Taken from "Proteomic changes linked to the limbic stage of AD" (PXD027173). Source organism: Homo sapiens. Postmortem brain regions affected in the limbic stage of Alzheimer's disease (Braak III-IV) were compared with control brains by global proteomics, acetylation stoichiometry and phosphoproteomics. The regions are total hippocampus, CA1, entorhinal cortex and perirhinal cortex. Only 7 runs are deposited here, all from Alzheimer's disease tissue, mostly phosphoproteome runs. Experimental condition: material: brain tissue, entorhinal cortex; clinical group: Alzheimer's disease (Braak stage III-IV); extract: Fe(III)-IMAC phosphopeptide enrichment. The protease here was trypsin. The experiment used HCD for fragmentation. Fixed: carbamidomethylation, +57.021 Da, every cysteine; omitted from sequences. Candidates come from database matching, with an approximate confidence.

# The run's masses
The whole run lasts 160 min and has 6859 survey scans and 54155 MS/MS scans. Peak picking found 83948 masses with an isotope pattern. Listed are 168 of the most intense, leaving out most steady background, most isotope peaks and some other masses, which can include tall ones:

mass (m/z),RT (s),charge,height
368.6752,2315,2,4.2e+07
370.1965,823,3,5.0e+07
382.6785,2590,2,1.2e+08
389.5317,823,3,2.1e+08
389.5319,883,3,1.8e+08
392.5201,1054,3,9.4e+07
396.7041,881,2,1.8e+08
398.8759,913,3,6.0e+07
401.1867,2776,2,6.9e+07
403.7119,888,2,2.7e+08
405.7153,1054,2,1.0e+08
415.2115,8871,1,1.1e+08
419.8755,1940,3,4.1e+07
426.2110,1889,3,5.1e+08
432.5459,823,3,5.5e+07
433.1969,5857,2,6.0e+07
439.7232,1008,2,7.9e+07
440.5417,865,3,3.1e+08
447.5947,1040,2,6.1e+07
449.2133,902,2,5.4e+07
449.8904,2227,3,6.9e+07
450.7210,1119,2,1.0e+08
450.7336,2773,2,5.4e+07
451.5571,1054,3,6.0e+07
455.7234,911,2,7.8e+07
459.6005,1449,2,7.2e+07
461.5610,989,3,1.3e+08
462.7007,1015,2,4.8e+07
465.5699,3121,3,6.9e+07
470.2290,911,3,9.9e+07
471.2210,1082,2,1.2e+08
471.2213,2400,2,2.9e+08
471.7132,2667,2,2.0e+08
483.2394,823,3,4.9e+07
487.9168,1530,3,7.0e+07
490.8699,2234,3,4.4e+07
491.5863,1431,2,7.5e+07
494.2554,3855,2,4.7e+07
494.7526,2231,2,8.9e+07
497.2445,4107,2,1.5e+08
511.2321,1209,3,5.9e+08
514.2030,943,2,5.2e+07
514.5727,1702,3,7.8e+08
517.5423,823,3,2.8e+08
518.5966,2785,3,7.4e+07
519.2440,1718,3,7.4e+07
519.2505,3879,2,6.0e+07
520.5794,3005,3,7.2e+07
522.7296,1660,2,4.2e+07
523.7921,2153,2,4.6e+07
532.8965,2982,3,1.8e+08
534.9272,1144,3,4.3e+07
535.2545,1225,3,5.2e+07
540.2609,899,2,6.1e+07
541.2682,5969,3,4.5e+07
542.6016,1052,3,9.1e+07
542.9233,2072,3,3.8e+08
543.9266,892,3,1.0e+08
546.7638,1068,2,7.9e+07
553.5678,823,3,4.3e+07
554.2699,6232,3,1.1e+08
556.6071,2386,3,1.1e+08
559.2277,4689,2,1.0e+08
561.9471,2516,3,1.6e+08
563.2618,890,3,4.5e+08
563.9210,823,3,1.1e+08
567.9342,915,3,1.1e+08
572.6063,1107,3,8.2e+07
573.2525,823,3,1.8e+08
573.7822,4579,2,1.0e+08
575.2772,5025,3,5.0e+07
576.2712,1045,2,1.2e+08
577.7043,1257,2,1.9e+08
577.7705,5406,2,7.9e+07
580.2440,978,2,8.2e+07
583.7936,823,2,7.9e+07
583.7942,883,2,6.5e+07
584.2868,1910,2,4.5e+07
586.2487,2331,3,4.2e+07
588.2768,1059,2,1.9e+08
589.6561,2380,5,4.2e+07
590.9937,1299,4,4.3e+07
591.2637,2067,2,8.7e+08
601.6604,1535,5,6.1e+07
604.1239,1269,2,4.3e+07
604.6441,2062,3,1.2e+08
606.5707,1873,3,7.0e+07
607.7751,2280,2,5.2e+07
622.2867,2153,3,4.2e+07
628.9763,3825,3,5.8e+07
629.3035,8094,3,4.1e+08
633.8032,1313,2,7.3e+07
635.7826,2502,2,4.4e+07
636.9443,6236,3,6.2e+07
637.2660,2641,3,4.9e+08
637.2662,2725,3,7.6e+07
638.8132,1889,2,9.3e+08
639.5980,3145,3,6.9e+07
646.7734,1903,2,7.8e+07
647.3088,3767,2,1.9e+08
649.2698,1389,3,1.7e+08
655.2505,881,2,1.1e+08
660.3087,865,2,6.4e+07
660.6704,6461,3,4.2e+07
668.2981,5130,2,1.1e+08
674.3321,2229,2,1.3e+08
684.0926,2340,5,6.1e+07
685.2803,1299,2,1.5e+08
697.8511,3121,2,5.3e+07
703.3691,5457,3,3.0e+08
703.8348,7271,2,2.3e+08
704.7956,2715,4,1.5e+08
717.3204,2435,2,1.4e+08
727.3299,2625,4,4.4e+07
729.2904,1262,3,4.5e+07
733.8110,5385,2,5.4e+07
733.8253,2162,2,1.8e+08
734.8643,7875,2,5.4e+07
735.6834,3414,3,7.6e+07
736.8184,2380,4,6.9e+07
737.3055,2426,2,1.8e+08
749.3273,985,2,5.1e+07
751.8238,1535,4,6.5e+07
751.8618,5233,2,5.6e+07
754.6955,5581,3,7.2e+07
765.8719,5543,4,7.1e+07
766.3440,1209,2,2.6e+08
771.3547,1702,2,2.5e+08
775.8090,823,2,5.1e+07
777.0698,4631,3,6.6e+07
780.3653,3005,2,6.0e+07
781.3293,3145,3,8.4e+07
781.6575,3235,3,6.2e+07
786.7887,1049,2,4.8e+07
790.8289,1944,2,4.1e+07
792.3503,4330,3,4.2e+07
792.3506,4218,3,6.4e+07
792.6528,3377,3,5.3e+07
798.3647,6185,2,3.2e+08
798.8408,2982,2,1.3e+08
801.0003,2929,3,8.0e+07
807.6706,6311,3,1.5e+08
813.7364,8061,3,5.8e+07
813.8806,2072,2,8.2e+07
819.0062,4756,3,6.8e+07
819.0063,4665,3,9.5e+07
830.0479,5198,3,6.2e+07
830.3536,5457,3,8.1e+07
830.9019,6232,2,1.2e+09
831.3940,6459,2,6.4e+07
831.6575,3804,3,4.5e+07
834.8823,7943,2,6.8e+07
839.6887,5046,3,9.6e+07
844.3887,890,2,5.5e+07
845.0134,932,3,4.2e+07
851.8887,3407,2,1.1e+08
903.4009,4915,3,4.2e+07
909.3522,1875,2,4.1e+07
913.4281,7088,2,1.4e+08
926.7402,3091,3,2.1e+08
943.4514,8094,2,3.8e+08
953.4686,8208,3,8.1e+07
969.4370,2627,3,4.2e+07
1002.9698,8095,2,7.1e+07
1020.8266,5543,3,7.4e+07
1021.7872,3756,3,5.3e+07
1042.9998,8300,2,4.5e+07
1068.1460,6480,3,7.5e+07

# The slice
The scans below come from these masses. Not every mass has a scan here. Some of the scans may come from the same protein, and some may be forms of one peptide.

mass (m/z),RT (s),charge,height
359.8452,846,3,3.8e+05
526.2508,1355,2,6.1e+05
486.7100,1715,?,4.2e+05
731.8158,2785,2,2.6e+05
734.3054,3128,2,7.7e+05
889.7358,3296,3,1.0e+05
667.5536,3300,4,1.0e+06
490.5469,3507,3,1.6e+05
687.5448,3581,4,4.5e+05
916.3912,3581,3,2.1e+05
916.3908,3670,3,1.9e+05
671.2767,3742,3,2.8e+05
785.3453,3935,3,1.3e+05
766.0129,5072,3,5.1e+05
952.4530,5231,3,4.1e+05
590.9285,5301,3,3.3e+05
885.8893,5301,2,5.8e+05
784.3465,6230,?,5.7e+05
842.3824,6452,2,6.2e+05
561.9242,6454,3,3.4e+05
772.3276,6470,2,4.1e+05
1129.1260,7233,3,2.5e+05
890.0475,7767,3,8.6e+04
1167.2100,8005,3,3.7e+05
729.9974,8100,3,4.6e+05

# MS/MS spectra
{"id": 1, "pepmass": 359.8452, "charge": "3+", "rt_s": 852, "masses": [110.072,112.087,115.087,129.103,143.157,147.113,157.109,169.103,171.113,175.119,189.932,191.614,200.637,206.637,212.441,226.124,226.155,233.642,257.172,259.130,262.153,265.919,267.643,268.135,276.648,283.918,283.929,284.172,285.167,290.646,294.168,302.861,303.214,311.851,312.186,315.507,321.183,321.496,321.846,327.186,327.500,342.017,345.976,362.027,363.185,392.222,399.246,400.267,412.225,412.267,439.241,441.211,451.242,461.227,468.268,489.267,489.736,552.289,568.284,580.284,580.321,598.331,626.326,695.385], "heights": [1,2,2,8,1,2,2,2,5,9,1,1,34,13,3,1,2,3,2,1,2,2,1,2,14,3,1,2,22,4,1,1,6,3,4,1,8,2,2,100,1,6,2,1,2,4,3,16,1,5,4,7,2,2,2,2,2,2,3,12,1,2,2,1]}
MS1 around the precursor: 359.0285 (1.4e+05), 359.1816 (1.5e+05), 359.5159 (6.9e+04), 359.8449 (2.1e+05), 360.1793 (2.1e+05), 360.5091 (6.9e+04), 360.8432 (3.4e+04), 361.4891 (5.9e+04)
Interpretation: RQPS[Phospho]EPKR
ID confidence: 0.99
Protein: Ras-related protein Rab-22A (RAB22A, Q9UL26)
Annotated peaks: 112.087 (immonium R-17), 157.109 (y1-18), 175.119 (y1), 191.614 (b3^2), 200.637 (y3^2), 226.124 (b4-98^2), 226.155 (int(PK)), 257.172 (a2), 285.167 (b2), 290.646 (b5-98^2), 303.214 (y2), 327.186 (precursor-98^3), 400.267 (y3), 412.225 (y7-98^2), 451.242 (b4-98), 580.284 (b5-98), 598.331 (y5-98), 695.385 (y6-98)

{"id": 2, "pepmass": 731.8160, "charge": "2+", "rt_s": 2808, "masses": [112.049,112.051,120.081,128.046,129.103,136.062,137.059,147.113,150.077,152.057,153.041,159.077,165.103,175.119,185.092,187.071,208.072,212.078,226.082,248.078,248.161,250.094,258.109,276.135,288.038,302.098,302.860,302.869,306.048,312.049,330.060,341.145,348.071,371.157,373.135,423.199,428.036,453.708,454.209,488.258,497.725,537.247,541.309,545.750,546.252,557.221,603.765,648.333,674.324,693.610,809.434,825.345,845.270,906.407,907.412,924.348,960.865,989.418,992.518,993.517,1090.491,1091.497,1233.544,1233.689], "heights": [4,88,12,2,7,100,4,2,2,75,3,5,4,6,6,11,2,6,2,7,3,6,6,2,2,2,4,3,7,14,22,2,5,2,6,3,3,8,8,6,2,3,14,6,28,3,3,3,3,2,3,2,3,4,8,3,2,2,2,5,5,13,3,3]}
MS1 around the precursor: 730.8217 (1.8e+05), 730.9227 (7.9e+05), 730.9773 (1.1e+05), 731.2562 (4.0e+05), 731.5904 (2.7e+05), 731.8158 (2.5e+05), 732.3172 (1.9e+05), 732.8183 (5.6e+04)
Interpretation: ADADPSPTS[Phospho]PPTAR
ID confidence: 0.80
Not ruled out: ADADPSPT[Phospho]SPPTAR (0.10)
The doubt is over which residue is modified.
Protein: Uridine-cytidine kinase-like 1 (UCKL1, Q9NWZ5)
Annotated peaks for the first candidate: 159.077 (a2), 175.119 (y1), 187.071 (b2), 258.109 (b3), 373.135 (b4), 453.708 (y8^2), 454.209 (y8^2 isotope), 541.309 (y5), 545.750 (y10^2), 557.221 (b6), 906.407 (y8), 992.518 (y10-98), 1090.491 (y10)

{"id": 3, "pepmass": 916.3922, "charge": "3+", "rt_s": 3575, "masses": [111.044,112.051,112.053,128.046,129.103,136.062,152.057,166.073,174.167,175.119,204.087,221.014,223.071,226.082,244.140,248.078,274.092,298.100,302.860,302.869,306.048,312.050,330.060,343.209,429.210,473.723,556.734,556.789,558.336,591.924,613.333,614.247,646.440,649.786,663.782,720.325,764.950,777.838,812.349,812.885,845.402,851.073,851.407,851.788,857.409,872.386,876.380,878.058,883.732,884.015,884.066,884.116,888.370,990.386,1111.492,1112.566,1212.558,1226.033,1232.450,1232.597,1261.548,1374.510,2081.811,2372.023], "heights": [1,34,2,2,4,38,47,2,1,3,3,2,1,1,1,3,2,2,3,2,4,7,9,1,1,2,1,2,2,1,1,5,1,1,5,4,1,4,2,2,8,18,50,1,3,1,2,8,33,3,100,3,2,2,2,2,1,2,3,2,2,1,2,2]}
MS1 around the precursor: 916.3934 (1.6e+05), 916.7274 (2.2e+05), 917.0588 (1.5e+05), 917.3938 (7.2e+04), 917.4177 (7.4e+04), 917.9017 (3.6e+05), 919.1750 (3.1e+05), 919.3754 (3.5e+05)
Interpretation: KANDESNEHSDVIDS[Phospho]QELSKVS[Phospho]R
ID confidence: 0.85
Not ruled out: KANDESNEHSDVIDS[Phospho]QELS[Phospho]KVSR (0.05)
The doubt is over which residue is modified.
Protein: Osteopontin (SPP1, P10451)
Annotated peaks for the first candidate: 175.119 (y1), 244.140 (y2-98), 343.209 (y3-98), 429.210 (b4), 556.734 (b10^2), 558.336 (y5-98), 614.247 (b11^2), 663.782 (b12^2), 720.325 (b13^2), 777.838 (b14^2), 812.349 (b15-98^2), 812.885 (y14-98^2), 876.380 (b16-98^2), 883.732 (precursor-98^3), 884.066 (precursor-98^3 isotope), 888.370 (b8)

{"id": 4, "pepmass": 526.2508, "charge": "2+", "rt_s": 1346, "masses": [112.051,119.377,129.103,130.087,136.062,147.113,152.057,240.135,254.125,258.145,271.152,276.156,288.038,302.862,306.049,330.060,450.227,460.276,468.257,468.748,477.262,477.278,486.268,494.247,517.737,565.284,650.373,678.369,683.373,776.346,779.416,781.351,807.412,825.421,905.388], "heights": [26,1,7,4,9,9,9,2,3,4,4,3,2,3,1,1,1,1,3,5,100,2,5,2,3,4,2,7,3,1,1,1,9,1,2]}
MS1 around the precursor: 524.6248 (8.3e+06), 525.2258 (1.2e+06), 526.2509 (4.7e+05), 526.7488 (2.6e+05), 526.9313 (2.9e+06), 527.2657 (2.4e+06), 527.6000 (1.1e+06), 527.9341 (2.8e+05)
Interpretation: NRPGS[Phospho]ALEK
ID confidence: 0.99
Protein: Cytochrome b-c1 complex subunit 1, mitochondrial (UQCRC1, P31930)
Annotated peaks: 129.103 (y1-18), 130.087 (y1-17), 147.113 (y1), 254.125 (b2-17), 258.145 (y2-18), 271.152 (b2), 276.156 (y2), 460.276 (y4), 477.262 (precursor-98^2), 494.247 (b5-98), 517.737 (precursor-17^2), 565.284 (b6-98), 678.369 (b7-98), 683.373 (y7-98), 776.346 (b7), 781.351 (y7), 807.412 (b8-98), 905.388 (b8)

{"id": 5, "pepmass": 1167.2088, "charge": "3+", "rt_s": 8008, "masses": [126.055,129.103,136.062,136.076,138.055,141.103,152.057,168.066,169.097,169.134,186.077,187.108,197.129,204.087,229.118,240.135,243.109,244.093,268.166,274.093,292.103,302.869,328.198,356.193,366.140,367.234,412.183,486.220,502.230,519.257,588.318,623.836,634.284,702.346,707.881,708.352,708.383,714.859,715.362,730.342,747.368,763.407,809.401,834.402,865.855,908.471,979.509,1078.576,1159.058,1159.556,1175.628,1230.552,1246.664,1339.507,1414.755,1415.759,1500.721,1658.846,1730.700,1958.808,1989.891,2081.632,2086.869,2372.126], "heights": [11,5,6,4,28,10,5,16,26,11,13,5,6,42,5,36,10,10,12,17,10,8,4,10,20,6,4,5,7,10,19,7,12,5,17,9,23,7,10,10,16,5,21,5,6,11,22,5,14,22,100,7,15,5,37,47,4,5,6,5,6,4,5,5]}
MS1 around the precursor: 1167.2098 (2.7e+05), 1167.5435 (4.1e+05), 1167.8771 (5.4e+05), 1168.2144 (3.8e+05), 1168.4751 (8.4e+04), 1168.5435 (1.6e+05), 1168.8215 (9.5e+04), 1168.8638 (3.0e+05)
Interpretation: AGNLYDISEDNS[Phospho]LQELDQPAAPVAVTSNASTTK
ID confidence: 0.85
Protein: Glutamate receptor ionotropic, NMDA 2B (GRIN2B, Q13224)
Annotated peaks: 129.103 (y1-18), 136.076 (immonium Y), 141.103 (int(PA-28)), 169.097 (int(PA)), 169.134 (int(PV-28)), 197.129 (int(PV)), 229.118 (int(DI)), 240.135 (int(PAA)), 243.109 (b3), 244.093 (int(DQ)), 268.166 (int(APV)), 328.198 (a4), 356.193 (b4), 367.234 (int(PVAV)), 412.183 (int(DQPA)), 486.220 (int(QELD)), 502.230 (b5-17), 519.257 (b5), 588.318 (y12^2), 623.836 (y13^2), 634.284 (b6), 707.881 (y15^2), 708.352 (y7), 708.383 (y15^2 isotope), 730.342 (b7-17), 747.368 (b7), 809.401 (y8), 834.402 (b8), 908.471 (y9), 979.509 (y10), 1078.576 (y11), 1175.628 (y12), 1246.664 (y13), 1414.755 (y15), 1415.759 (y15 isotope)

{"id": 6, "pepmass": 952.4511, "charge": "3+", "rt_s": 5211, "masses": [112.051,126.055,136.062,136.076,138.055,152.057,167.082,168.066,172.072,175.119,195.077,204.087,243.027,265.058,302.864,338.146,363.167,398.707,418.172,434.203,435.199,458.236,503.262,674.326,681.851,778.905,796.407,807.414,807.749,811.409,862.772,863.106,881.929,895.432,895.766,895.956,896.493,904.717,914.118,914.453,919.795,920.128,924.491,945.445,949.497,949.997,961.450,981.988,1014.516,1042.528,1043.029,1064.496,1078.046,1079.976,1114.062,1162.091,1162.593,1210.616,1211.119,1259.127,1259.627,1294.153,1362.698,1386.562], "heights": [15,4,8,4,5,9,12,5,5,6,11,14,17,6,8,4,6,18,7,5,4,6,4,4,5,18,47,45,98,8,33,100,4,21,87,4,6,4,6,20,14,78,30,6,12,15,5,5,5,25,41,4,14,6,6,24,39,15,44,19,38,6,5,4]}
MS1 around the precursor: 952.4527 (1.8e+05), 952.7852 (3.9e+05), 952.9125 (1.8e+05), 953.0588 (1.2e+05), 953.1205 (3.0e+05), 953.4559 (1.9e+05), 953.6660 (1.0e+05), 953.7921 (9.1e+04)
Interpretation: GNPS[Phospho]PPAAGEGQRPPPPLCVPGGGGGAPAR
ID confidence: 0.90
Protein: Tetratricopeptide repeat protein 9A (TTC9, Q92623)
Annotated peaks: 172.072 (b2), 175.119 (y1), 338.146 (b4-98), 398.707 (y10^2), 435.199 (b5-98), 674.326 (b8-98), 681.851 (y15^2), 778.905 (y17^2), 796.407 (y10), 895.432 (y28^3), 919.795 (precursor-98^3), 949.497 (y20^2), 949.997 (y20^2 isotope), 1042.528 (y22^2), 1043.029 (y22^2 isotope), 1078.046 (y23^2), 1162.091 (y25^2), 1162.593 (y25^2 isotope), 1210.616 (y26^2), 1362.698 (y15)

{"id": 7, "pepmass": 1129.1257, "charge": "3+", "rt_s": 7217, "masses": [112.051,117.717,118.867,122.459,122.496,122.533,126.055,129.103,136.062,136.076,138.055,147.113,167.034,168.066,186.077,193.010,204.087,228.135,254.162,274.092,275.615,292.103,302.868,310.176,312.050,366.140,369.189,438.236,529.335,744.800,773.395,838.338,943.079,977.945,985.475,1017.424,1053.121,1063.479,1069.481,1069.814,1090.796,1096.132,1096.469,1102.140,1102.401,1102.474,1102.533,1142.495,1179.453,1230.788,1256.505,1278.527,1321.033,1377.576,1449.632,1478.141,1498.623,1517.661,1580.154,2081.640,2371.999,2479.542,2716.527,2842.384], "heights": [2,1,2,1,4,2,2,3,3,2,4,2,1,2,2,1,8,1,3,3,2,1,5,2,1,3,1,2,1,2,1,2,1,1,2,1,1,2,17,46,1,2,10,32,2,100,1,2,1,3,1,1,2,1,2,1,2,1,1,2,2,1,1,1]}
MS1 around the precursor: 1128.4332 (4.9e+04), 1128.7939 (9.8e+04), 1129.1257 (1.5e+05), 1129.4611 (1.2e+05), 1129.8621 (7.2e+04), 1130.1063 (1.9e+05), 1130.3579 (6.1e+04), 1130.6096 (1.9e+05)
Interpretation: RPDIQYPDAT[Phospho]DEDITSHMES[Phospho]EELNGAYK with an M+1 precursor
ID confidence: 0.35
Not ruled out: RPDIQYPDAT[Phospho]DEDITSHMES[Phospho]EELN[Deamidated]GAYK (0.20); RPDIQYPDAT[Phospho]DEDITS[Phospho]HMESEELNGAYK with an M+1 precursor (0.20); RPDIQYPDAT[Phospho]DEDIT[Phospho]SHMESEELNGAYK with an M+1 precursor (0.10)
Protein: Osteopontin (SPP1, P10451)
Annotated peaks for the first candidate: 129.103 (y1-18), 136.076 (immonium Y), 147.113 (y1), 254.162 (b2), 310.176 (y2), 369.189 (b3), 438.236 (y4), 773.395 (b6), 838.338 (y14^2), 985.475 (b8), 1096.132 (precursor-98^3), 1096.469 (precursor-98^3 isotope)

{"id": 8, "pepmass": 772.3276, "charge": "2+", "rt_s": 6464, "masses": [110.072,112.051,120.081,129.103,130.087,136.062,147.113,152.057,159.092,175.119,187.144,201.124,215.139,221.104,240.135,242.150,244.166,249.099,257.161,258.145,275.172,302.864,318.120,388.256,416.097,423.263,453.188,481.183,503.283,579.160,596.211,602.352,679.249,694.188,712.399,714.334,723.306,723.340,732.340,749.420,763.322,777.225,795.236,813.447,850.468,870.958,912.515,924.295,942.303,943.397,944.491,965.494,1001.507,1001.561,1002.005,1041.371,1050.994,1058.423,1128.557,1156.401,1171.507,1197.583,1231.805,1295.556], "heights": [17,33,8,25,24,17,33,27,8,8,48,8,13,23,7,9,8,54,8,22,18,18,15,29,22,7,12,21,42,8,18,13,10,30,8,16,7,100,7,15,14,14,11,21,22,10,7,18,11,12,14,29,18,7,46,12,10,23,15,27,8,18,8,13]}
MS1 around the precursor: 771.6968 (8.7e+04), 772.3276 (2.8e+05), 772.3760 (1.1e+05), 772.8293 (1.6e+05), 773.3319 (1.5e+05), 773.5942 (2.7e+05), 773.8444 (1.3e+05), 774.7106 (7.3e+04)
Interpretation: [Gln->pyro-Glu]-QHS[Phospho]YDTFVDLQK
ID confidence: 0.99
Protein: Glutamate receptor ionotropic, NMDA 2B (GRIN2B, Q13224)
Annotated peaks: 110.072 (immonium H), 120.081 (immonium F), 129.103 (y1-18), 130.087 (y1-17), 147.113 (y1), 221.104 (a2), 242.150 (int(LQ)), 249.099 (b2), 257.161 (y2-18), 258.145 (y2-17), 275.172 (y2), 318.120 (b3-98), 388.256 (y3), 416.097 (b3), 481.183 (b4-98), 503.283 (y4), 579.160 (b4), 596.211 (b5-98), 602.352 (y5), 694.188 (b5), 723.340 (precursor-98^2), 749.420 (y6), 763.322 (precursor-18^2), 777.225 (b6-18), 795.236 (b6), 850.468 (y7), 924.295 (b7-18), 942.303 (b7), 943.397 (b8-98), 965.494 (y8), 1041.371 (b8), 1058.423 (b9-98), 1128.557 (y9), 1156.401 (b9), 1171.507 (b10-98), 1197.583 (y10-98), 1295.556 (y10)

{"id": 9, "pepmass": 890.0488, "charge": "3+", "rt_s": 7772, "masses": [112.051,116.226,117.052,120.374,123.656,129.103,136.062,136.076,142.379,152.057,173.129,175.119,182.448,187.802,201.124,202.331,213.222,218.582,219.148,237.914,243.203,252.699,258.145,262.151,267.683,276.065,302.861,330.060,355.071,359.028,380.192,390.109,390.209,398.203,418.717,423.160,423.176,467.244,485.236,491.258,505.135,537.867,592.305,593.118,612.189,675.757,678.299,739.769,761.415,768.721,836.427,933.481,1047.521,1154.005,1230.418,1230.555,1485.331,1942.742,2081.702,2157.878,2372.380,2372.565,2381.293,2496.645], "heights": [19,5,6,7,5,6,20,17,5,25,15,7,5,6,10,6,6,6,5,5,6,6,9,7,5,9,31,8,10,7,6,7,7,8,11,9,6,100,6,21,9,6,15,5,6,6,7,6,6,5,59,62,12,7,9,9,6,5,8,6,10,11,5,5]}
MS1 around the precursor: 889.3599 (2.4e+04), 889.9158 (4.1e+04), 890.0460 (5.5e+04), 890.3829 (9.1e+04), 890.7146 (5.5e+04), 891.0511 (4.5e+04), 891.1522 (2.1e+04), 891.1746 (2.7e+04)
Interpretation: SIGS[Phospho]ASSIDGLYDCDNPPFTTQSR
ID confidence: 0.35
Not ruled out: SIGSAS[Phospho]SIDGLYDCDNPPFTTQSR (0.30); SIGSASS[Phospho]IDGLYDCDNPPFTTQSR (0.20); SIGSASSIDGLY[Phospho]DCDNPPFTTQSR (0.15)
The doubt is over which residue is modified.
Protein: Glutamate receptor ionotropic, NMDA 2B (GRIN2B, Q13224)
Annotated peaks for the first candidate: 136.076 (immonium Y), 173.129 (a2), 175.119 (y1), 201.124 (b2), 258.145 (b3), 262.151 (y2), 276.065 (int(DC)), 390.109 (int(CDN)), 390.209 (y3), 398.203 (b5-98), 418.717 (y7^2), 467.244 (y8^2), 485.236 (b6-98), 491.258 (y4), 505.135 (int(DCDN)), 592.305 (y5), 836.427 (y7), 933.481 (y8), 1047.521 (y9)

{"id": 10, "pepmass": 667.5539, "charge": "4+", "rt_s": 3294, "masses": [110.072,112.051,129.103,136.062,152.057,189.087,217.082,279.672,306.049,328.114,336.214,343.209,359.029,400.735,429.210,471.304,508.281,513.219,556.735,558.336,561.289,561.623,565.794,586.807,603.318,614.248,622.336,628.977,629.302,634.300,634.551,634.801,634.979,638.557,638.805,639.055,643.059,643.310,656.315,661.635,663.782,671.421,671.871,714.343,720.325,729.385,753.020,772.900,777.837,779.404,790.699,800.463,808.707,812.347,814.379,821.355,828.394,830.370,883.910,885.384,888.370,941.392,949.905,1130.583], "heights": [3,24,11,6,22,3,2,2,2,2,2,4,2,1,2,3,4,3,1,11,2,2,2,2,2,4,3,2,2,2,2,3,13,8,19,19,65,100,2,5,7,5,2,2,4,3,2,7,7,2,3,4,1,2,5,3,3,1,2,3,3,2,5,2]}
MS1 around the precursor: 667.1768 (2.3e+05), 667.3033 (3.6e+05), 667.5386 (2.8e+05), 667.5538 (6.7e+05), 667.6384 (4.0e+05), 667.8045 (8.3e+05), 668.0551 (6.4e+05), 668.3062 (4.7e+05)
Relative to scan 3, the neutral mass is about 79.97 Da lighter. Recurring here: scan 3's b4, b8, b10^2, b11^2, b12^2, b13^2 and b14^2.
Interpretation: KANDESNEHSDVIDSQELSKVS[Phospho]R
ID confidence: 0.95
Not ruled out: KANDESNEHSDVIDSQELS[Phospho]KVSR (0.05)
The doubt is over which residue is modified.
Protein: Osteopontin (SPP1, P10451)
Annotated peaks for the first candidate: 110.072 (immonium H), 279.672 (y5-98^2), 336.214 (y6-98^2), 343.209 (y3-98), 400.735 (y7-98^2), 429.210 (b4), 471.304 (y4-98), 508.281 (y9-98^2), 513.219 (b9^2), 556.735 (b10^2), 558.336 (y5-98), 565.794 (y10-98^2), 614.248 (b11^2), 622.336 (y11-98^2), 643.059 (precursor-98^4), 643.310 (precursor-98^4 isotope), 656.315 (y5), 663.782 (b12^2), 671.421 (y6-98), 671.871 (y12-98^2), 720.325 (b13^2), 729.385 (y13-98^2), 772.900 (y14-98^2), 777.837 (b14^2), 800.463 (y7-98), 812.347 (b15-18^2), 821.355 (b15^2), 885.384 (b16^2), 888.370 (b8), 941.392 (b17-17^2), 949.905 (b17^2), 1130.583 (y10-98)

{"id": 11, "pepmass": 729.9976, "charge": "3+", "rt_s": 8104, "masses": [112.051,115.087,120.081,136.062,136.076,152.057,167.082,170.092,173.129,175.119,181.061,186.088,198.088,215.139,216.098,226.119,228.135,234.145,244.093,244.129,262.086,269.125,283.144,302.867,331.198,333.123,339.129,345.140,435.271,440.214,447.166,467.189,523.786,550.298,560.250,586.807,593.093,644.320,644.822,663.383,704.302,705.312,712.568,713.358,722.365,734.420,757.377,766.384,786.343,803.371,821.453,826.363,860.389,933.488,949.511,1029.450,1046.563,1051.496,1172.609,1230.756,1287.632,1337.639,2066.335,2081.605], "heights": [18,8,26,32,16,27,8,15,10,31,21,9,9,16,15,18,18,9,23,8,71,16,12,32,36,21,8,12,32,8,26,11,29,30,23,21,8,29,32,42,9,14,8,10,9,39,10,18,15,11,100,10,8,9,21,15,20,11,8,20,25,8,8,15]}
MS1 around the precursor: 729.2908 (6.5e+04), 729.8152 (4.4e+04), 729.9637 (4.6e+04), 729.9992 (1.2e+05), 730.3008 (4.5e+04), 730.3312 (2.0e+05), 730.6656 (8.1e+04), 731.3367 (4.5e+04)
Interpretation: NM[Oxidation]ANLSGVN[Deamidated]GS[Phospho]PQSALDFIR
ID confidence: 0.90
Protein: Glutamate receptor ionotropic, NMDA 2B (GRIN2B, Q13224)
Annotated peaks: 120.081 (immonium F), 175.119 (y1), 186.088 (int(AN)), 198.088 (b2-64), 216.098 (int(QS)), 226.119 (int(PQ)), 228.135 (int(NL)), 244.129 (int(SGV)), 262.086 (b2), 269.125 (b3-64), 333.123 (b3), 435.271 (y3), 447.166 (b4), 523.786 (y9^2), 550.298 (y4), 560.250 (b5), 586.807 (y11-98^2), 644.320 (y12-98^2), 644.822 (y12-98^2 isotope), 663.383 (y5), 704.302 (b7), 722.365 (y14-98^2), 734.420 (y6), 786.343 (b8-17), 803.371 (b8), 821.453 (y7), 949.511 (y8), 1046.563 (y9), 1172.609 (y11-98), 1287.632 (y12-98)

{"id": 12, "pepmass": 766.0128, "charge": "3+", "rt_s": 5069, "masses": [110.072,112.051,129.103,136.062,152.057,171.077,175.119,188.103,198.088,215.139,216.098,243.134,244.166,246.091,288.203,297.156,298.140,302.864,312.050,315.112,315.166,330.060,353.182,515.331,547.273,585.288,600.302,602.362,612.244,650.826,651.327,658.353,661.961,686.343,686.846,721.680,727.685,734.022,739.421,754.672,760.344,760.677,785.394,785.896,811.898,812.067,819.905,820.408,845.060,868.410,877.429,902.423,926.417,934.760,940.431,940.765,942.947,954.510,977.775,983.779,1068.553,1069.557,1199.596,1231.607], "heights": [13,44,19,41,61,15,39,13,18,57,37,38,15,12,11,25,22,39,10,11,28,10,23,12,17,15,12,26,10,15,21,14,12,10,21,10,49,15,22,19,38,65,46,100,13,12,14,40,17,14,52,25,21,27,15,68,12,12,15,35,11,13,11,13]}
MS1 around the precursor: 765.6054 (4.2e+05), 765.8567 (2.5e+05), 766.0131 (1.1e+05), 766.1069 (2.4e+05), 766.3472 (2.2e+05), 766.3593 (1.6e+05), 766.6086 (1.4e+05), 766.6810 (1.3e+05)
Interpretation: QSVMNS[Phospho]PTATMNNTHSNILR
ID confidence: 0.99
Protein: Glutamate receptor ionotropic, NMDA 2B (GRIN2B, Q13224)
Annotated peaks: 110.072 (immonium H), 175.119 (y1), 188.103 (a2), 198.088 (b2-18), 216.098 (b2), 288.203 (y2), 297.156 (b3-18), 298.140 (b3-17), 315.166 (b3), 515.331 (y4), 600.302 (y10^2), 602.362 (y5), 650.826 (y11^2), 651.327 (y11^2 isotope), 686.343 (y12^2), 739.421 (y6), 760.344 (precursor-17^3), 760.677 (precursor-17^3 isotope), 785.394 (y14^2), 819.905 (y15-98^2), 954.510 (y8), 1068.553 (y9), 1069.557 (y9 isotope), 1199.596 (y10)

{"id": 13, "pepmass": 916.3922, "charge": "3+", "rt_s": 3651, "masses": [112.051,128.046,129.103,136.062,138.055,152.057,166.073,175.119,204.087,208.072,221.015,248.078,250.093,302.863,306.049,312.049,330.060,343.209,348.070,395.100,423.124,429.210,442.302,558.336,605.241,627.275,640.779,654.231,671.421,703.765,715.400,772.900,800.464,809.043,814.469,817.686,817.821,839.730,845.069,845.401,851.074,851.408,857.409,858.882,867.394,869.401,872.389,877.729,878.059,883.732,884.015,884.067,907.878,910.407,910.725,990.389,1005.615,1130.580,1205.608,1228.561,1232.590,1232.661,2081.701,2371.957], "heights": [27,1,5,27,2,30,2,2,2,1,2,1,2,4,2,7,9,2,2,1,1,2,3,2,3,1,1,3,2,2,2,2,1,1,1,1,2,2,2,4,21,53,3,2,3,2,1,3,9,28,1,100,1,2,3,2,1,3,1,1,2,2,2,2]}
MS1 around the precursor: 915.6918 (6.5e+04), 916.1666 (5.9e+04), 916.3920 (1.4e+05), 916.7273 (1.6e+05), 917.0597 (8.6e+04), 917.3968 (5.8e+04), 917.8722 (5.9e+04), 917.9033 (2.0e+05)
Relative to scan 10, this peptide measures about 79.97 Da heavier. Recurring here: scan 10's b4. Shifted by that mass, divided by the ion's charge: that scan's b11^2 to 654.231, b12^2 to 703.765, b14^2 to 817.821.
Interpretation: KANDES[Phospho]NEHSDVIDSQELSKVS[Phospho]R
ID confidence: 0.65
Not ruled out: KANDES[Phospho]NEHSDVIDSQELS[Phospho]KVSR (0.20)
The doubt is over which residue is modified.
Protein: Osteopontin (SPP1, P10451)
Annotated peaks for the first candidate: 175.119 (y1), 343.209 (y3-98), 429.210 (b4), 558.336 (y5-98), 605.241 (b11-98^2), 627.275 (b6-98), 654.231 (b11^2), 671.421 (y6-98), 703.765 (b12^2), 772.900 (y14-98^2), 800.464 (y7-98), 817.821 (b14^2), 883.732 (precursor-98^3), 1130.580 (y10-98), 1228.561 (y10)

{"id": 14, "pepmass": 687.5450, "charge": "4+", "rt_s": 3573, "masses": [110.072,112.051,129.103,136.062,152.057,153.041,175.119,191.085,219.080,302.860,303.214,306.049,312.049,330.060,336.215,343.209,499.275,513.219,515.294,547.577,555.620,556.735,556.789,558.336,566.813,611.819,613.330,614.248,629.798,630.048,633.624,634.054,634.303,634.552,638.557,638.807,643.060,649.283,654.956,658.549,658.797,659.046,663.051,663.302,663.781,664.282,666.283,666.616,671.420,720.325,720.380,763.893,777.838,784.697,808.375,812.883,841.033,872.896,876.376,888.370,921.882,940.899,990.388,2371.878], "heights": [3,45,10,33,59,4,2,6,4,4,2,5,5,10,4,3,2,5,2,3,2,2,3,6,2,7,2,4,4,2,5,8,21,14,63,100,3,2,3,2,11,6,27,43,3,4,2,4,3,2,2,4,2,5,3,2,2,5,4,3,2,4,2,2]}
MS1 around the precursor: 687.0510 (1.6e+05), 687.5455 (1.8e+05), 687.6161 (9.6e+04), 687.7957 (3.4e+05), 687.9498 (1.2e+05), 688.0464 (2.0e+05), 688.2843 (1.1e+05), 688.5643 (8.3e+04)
Interpretation: no confident match

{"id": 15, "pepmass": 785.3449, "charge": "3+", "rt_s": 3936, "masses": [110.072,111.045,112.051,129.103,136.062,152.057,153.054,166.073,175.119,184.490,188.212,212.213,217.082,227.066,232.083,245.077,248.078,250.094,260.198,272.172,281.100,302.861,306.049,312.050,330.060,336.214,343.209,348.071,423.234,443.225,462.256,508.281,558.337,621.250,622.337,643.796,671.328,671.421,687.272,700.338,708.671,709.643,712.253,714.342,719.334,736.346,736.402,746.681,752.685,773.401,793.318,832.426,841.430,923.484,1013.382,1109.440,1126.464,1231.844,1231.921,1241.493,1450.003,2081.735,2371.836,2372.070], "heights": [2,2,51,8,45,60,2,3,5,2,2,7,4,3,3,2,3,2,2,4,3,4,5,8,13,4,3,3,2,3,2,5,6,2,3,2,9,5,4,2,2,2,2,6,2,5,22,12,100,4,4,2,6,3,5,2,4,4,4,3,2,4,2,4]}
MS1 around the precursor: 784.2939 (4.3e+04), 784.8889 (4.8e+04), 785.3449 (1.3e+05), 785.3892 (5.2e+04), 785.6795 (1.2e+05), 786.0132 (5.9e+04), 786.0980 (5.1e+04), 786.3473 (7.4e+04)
Interpretation: DESNEHSDVIDSQELSKVS[Phospho]R
ID confidence: 0.70
Not ruled out: DESNEHSDVIDSQELS[Phospho]KVSR (0.30)
The doubt is over which residue is modified.
Protein: Osteopontin (SPP1, P10451)
Annotated peaks for the first candidate: 110.072 (immonium H), 175.119 (y1), 217.082 (a2), 227.066 (b2-18), 245.077 (b2), 336.214 (y6-98^2), 343.209 (y3-98), 508.281 (y9-98^2), 558.337 (y5-98), 621.250 (b11^2), 622.337 (y11-98^2), 671.328 (y11^2), 671.421 (y6-98), 712.253 (b6), 752.685 (precursor-98^3), 793.318 (b14^2), 841.430 (y15-98^2), 1013.382 (b9), 1109.440 (b10-17), 1126.464 (b10), 1241.493 (b11)

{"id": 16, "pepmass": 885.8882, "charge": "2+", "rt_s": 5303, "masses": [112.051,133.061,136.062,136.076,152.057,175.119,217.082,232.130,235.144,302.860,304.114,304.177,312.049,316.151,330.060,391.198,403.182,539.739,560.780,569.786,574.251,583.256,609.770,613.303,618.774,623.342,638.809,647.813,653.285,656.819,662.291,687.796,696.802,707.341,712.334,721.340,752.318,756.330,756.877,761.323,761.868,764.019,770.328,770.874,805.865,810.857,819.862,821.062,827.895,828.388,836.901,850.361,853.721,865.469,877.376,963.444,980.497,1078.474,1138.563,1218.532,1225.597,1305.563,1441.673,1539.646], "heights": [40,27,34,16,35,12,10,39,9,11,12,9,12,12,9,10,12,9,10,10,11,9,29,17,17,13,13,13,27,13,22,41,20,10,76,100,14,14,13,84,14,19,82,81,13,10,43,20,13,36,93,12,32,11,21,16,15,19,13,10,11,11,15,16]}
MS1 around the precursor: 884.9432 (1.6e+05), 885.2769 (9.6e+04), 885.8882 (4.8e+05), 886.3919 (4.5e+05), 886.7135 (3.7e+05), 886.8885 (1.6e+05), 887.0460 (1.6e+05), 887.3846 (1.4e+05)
Interpretation: FRIS[Phospho]HELDSASSEVN
ID confidence: 0.99
Protein: Osteopontin (SPP1, P10451)
Annotated peaks: 133.061 (y1), 217.082 (int(SE)), 232.130 (y2), 304.114 (int(SSE)), 304.177 (b2), 316.151 (int(LDS)), 403.182 (int(SSEV)), 539.739 (b8^2), 569.786 (b10-98^2), 574.251 (b9-18^2), 583.256 (b9^2), 609.770 (b10-18^2), 613.303 (b11-98^2), 618.774 (b10^2), 623.342 (b5-98), 653.285 (b11-18^2), 656.819 (b12-98^2), 662.291 (b11^2), 696.802 (b12-18^2), 721.340 (b13-98^2), 761.323 (b13-18^2), 770.328 (b13^2), 770.874 (b14-98^2), 810.857 (b14-18^2), 819.862 (b14^2), 836.901 (precursor-98^2), 850.361 (b6), 865.469 (b7-98), 877.376 (precursor-17^2), 963.444 (b7), 980.497 (b8-98), 1078.474 (b8), 1138.563 (b10-98), 1218.532 (b10-18), 1225.597 (b11-98), 1305.563 (b11-18), 1441.673 (b13-98), 1539.646 (b13)

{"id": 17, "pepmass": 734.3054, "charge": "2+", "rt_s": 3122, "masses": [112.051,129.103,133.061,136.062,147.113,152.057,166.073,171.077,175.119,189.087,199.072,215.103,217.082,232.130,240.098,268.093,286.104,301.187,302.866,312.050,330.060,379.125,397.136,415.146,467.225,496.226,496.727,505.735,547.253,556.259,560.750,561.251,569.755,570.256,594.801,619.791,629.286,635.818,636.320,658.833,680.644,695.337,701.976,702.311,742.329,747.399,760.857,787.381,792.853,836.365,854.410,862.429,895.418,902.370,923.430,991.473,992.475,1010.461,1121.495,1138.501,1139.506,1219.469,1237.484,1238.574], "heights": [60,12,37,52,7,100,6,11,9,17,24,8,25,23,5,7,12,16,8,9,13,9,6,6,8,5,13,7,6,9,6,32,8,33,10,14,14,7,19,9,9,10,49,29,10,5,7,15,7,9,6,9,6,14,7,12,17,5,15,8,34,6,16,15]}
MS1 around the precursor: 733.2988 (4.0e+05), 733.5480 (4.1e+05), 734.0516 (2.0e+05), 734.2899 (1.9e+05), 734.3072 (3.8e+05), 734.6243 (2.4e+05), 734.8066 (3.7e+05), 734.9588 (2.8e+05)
Interpretation: ISHELDS[Phospho]ASSEVN
ID confidence: 0.35
Not ruled out: ISHELDSAS[Phospho]SEVN (0.35); ISHELDSASS[Phospho]EVN (0.20)
The doubt is over which residue is modified.
Protein: Osteopontin (SPP1, P10451)
Annotated peaks for the first candidate: 133.061 (y1), 215.103 (y2-17), 232.130 (y2), 467.225 (b4), 569.755 (b11-98^2), 695.337 (b6), 1138.501 (b11-98)

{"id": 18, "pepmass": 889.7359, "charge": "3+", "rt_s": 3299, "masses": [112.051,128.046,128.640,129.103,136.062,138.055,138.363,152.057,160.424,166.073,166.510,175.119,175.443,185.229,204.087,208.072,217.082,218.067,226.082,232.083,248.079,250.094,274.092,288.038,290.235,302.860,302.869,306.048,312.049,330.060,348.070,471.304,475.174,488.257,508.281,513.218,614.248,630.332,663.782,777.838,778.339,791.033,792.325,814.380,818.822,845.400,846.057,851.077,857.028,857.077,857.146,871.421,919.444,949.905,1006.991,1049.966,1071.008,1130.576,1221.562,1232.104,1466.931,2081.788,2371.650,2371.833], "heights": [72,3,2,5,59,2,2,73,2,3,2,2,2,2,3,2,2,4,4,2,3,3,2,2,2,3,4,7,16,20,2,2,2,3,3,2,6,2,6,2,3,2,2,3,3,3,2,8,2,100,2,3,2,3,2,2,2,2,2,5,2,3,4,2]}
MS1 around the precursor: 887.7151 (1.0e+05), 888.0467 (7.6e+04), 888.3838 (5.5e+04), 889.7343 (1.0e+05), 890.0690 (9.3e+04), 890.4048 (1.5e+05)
Same neutral mass as scan 10, at another charge and at about the same time. The peaks in common include scan 10's b9^2, b11^2, b12^2, b14^2 and b17^2.
Interpretation: KANDESNEHSDVIDSQELSKVS[Phospho]R
ID confidence: 0.80
Not ruled out: KANDESNEHSDVIDSQELS[Phospho]KVSR (0.05)
The doubt is over which residue is modified.
Protein: Osteopontin (SPP1, P10451)
Annotated peaks for the first candidate: 175.119 (y1), 471.304 (y4-98), 508.281 (y9-98^2), 513.218 (b9^2), 614.248 (b11^2), 663.782 (b12^2), 777.838 (b14^2), 778.339 (b14^2 isotope), 857.077 (precursor-98^3), 949.905 (b17^2), 1049.966 (b19^2), 1071.008 (y19-98^2), 1130.576 (y10-98)

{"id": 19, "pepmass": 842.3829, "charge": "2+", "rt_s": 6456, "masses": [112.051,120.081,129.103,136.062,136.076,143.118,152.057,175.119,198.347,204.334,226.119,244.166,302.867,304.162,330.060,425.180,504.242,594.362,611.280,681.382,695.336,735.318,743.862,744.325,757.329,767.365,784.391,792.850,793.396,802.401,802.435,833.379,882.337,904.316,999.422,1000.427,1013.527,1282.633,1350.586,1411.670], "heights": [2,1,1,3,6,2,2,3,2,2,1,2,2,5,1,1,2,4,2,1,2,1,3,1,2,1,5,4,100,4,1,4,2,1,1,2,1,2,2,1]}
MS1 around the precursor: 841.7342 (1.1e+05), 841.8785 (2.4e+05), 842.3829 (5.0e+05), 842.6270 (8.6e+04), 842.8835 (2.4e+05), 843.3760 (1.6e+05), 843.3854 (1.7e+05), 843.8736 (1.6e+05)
Interpretation: GIYS[Phospho]CIHGVAIEER
ID confidence: 0.90
Protein: Glutamate receptor ionotropic, NMDA 2B (GRIN2B, Q13224)
Annotated peaks: 136.076 (immonium Y), 143.118 (a2), 175.119 (y1), 304.162 (y2), 757.329 (y12^2), 793.396 (precursor-98^2), 833.379 (precursor-18^2), 1282.633 (b12-98), 1350.586 (y11), 1411.670 (b13-98)

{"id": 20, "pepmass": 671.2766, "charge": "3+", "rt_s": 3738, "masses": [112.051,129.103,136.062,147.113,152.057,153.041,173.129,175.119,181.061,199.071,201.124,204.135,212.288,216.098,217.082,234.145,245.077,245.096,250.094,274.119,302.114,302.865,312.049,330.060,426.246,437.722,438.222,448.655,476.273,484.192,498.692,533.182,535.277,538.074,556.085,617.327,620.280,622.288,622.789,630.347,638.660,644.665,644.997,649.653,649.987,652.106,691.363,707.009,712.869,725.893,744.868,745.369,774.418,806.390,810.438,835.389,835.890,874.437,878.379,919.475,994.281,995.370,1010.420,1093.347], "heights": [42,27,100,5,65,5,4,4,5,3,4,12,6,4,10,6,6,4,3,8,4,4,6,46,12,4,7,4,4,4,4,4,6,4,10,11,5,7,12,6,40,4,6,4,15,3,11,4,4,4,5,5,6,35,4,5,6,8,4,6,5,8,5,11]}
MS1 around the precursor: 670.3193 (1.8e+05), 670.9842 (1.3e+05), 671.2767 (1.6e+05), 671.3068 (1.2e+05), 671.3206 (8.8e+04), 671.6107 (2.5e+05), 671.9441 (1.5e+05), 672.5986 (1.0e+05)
Interpretation: DESNEHS[Phospho]DVIDSQELSK
ID confidence: 0.50
Not ruled out: DES[Phospho]NEHSDVIDSQELSK (0.45)
The doubt is over which residue is modified.
Protein: Osteopontin (SPP1, P10451)
Annotated peaks for the first candidate: 129.103 (y1-18), 147.113 (y1), 217.082 (a2), 234.145 (y2), 245.077 (b2), 448.655 (b8-98^2), 476.273 (y4), 691.363 (y6), 806.390 (y7), 835.389 (y15-98^2), 835.890 (y15-98^2 isotope), 919.475 (y8), 994.281 (b8), 995.370 (b9-98), 1093.347 (b9)

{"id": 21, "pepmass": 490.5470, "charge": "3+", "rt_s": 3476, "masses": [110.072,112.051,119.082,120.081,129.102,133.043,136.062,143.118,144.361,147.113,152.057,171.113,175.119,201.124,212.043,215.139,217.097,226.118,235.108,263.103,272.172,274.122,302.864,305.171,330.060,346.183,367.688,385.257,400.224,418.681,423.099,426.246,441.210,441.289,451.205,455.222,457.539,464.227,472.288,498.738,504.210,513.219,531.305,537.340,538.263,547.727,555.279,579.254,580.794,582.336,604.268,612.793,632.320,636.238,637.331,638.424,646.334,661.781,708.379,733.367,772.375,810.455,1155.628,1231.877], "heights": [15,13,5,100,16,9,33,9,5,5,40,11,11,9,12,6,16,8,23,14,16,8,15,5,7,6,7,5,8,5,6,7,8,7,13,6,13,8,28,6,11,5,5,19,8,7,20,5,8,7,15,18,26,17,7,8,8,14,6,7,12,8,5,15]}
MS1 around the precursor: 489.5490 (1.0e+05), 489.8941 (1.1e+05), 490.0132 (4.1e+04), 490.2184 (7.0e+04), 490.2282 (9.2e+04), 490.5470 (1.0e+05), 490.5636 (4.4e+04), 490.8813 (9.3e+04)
Interpretation: FDLSHGS[Phospho]PQM[Oxidation]VR
ID confidence: 0.98
Protein: Kinase suppressor of Ras 1 (KSR1, Q8IVT5)
Annotated peaks: 110.072 (immonium H), 120.081 (immonium F), 175.119 (y1), 235.108 (a2), 263.103 (b2), 455.222 (y8-98^2), 498.738 (y9-98^2), 504.210 (y8^2), 547.727 (y9^2), 555.279 (y10-98^2), 582.336 (y5-64), 604.268 (y10^2), 612.793 (y11-98^2), 646.334 (y5), 661.781 (y11^2), 772.375 (y7-98)

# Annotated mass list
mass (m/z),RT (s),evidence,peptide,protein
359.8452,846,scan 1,RQPS[Phospho]EPKR,RAB22A
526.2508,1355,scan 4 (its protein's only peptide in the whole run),NRPGS[Phospho]ALEK,UQCRC1 (rests on one peptide)
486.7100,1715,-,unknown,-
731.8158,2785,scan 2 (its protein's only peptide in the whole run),ADADPSPTS[Phospho]PPTAR (site uncertain),UCKL1 (rests on one peptide)
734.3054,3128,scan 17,ISHELDS[Phospho]ASSEVN (site uncertain),SPP1
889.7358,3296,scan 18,KANDESNEHSDVIDSQELSKVS[Phospho]R (site uncertain),SPP1
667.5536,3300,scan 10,KANDESNEHSDVIDSQELSKVS[Phospho]R (site uncertain),SPP1
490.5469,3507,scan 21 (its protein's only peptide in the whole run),FDLSHGS[Phospho]PQM[Oxidation]VR,KSR1 (rests on one peptide)
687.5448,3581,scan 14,unknown,-
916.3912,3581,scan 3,KANDESNEHSDVIDS[Phospho]QELSKVS[Phospho]R (site uncertain),SPP1
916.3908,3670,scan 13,KANDES[Phospho]NEHSDVIDSQELSKVS[Phospho]R (site uncertain),SPP1
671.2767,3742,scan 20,DESNEHS[Phospho]DVIDSQELSK (site uncertain),SPP1
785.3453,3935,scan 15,DESNEHSDVIDSQELSKVS[Phospho]R (site uncertain),SPP1
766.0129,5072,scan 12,QSVMNS[Phospho]PTATMNNTHSNILR,GRIN2B
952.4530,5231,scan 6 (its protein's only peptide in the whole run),GNPS[Phospho]PPAAGEGQRPPPPLCVPGGGGGAPAR,TTC9 (rests on one peptide)
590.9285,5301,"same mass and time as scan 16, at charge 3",FRIS[Phospho]HELDSASSEVN,SPP1
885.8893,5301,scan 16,FRIS[Phospho]HELDSASSEVN,SPP1
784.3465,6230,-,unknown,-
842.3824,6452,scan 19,GIYS[Phospho]CIHGVAIEER,GRIN2B
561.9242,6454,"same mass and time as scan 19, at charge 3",GIYS[Phospho]CIHGVAIEER,GRIN2B
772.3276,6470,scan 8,[Gln->pyro-Glu]-QHS[Phospho]YDTFVDLQK,GRIN2B
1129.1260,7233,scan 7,RPDIQYPDAT[Phospho]DEDITSHMES[Phospho]EELNGAYK with an M+1 precursor (modification uncertain),SPP1
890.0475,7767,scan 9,SIGS[Phospho]ASSIDGLYDCDNPPFTTQSR (site uncertain),GRIN2B
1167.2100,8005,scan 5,AGNLYDISEDNS[Phospho]LQELDQPAAPVAVTSNASTTK,GRIN2B
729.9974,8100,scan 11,NM[Oxidation]ANLSGVN[Deamidated]GS[Phospho]PQSALDFIR,GRIN2B

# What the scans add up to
- Scans 3, 7, 10, 13, 15, 16, 17, 18 and 20: 6 peptides of Osteopontin (SPP1, P10451). These scans cover residues 176-203, 249-271 and 300-314 of its 314 residues.
- Scans 5, 8, 9, 11, 12 and 19: 6 peptides of Glutamate receptor ionotropic, NMDA 2B (GRIN2B, Q13224). These scans cover residues 867-900, 907-926, 993-1016, 1248-1280 and 1301-1312 of its 1484 residues.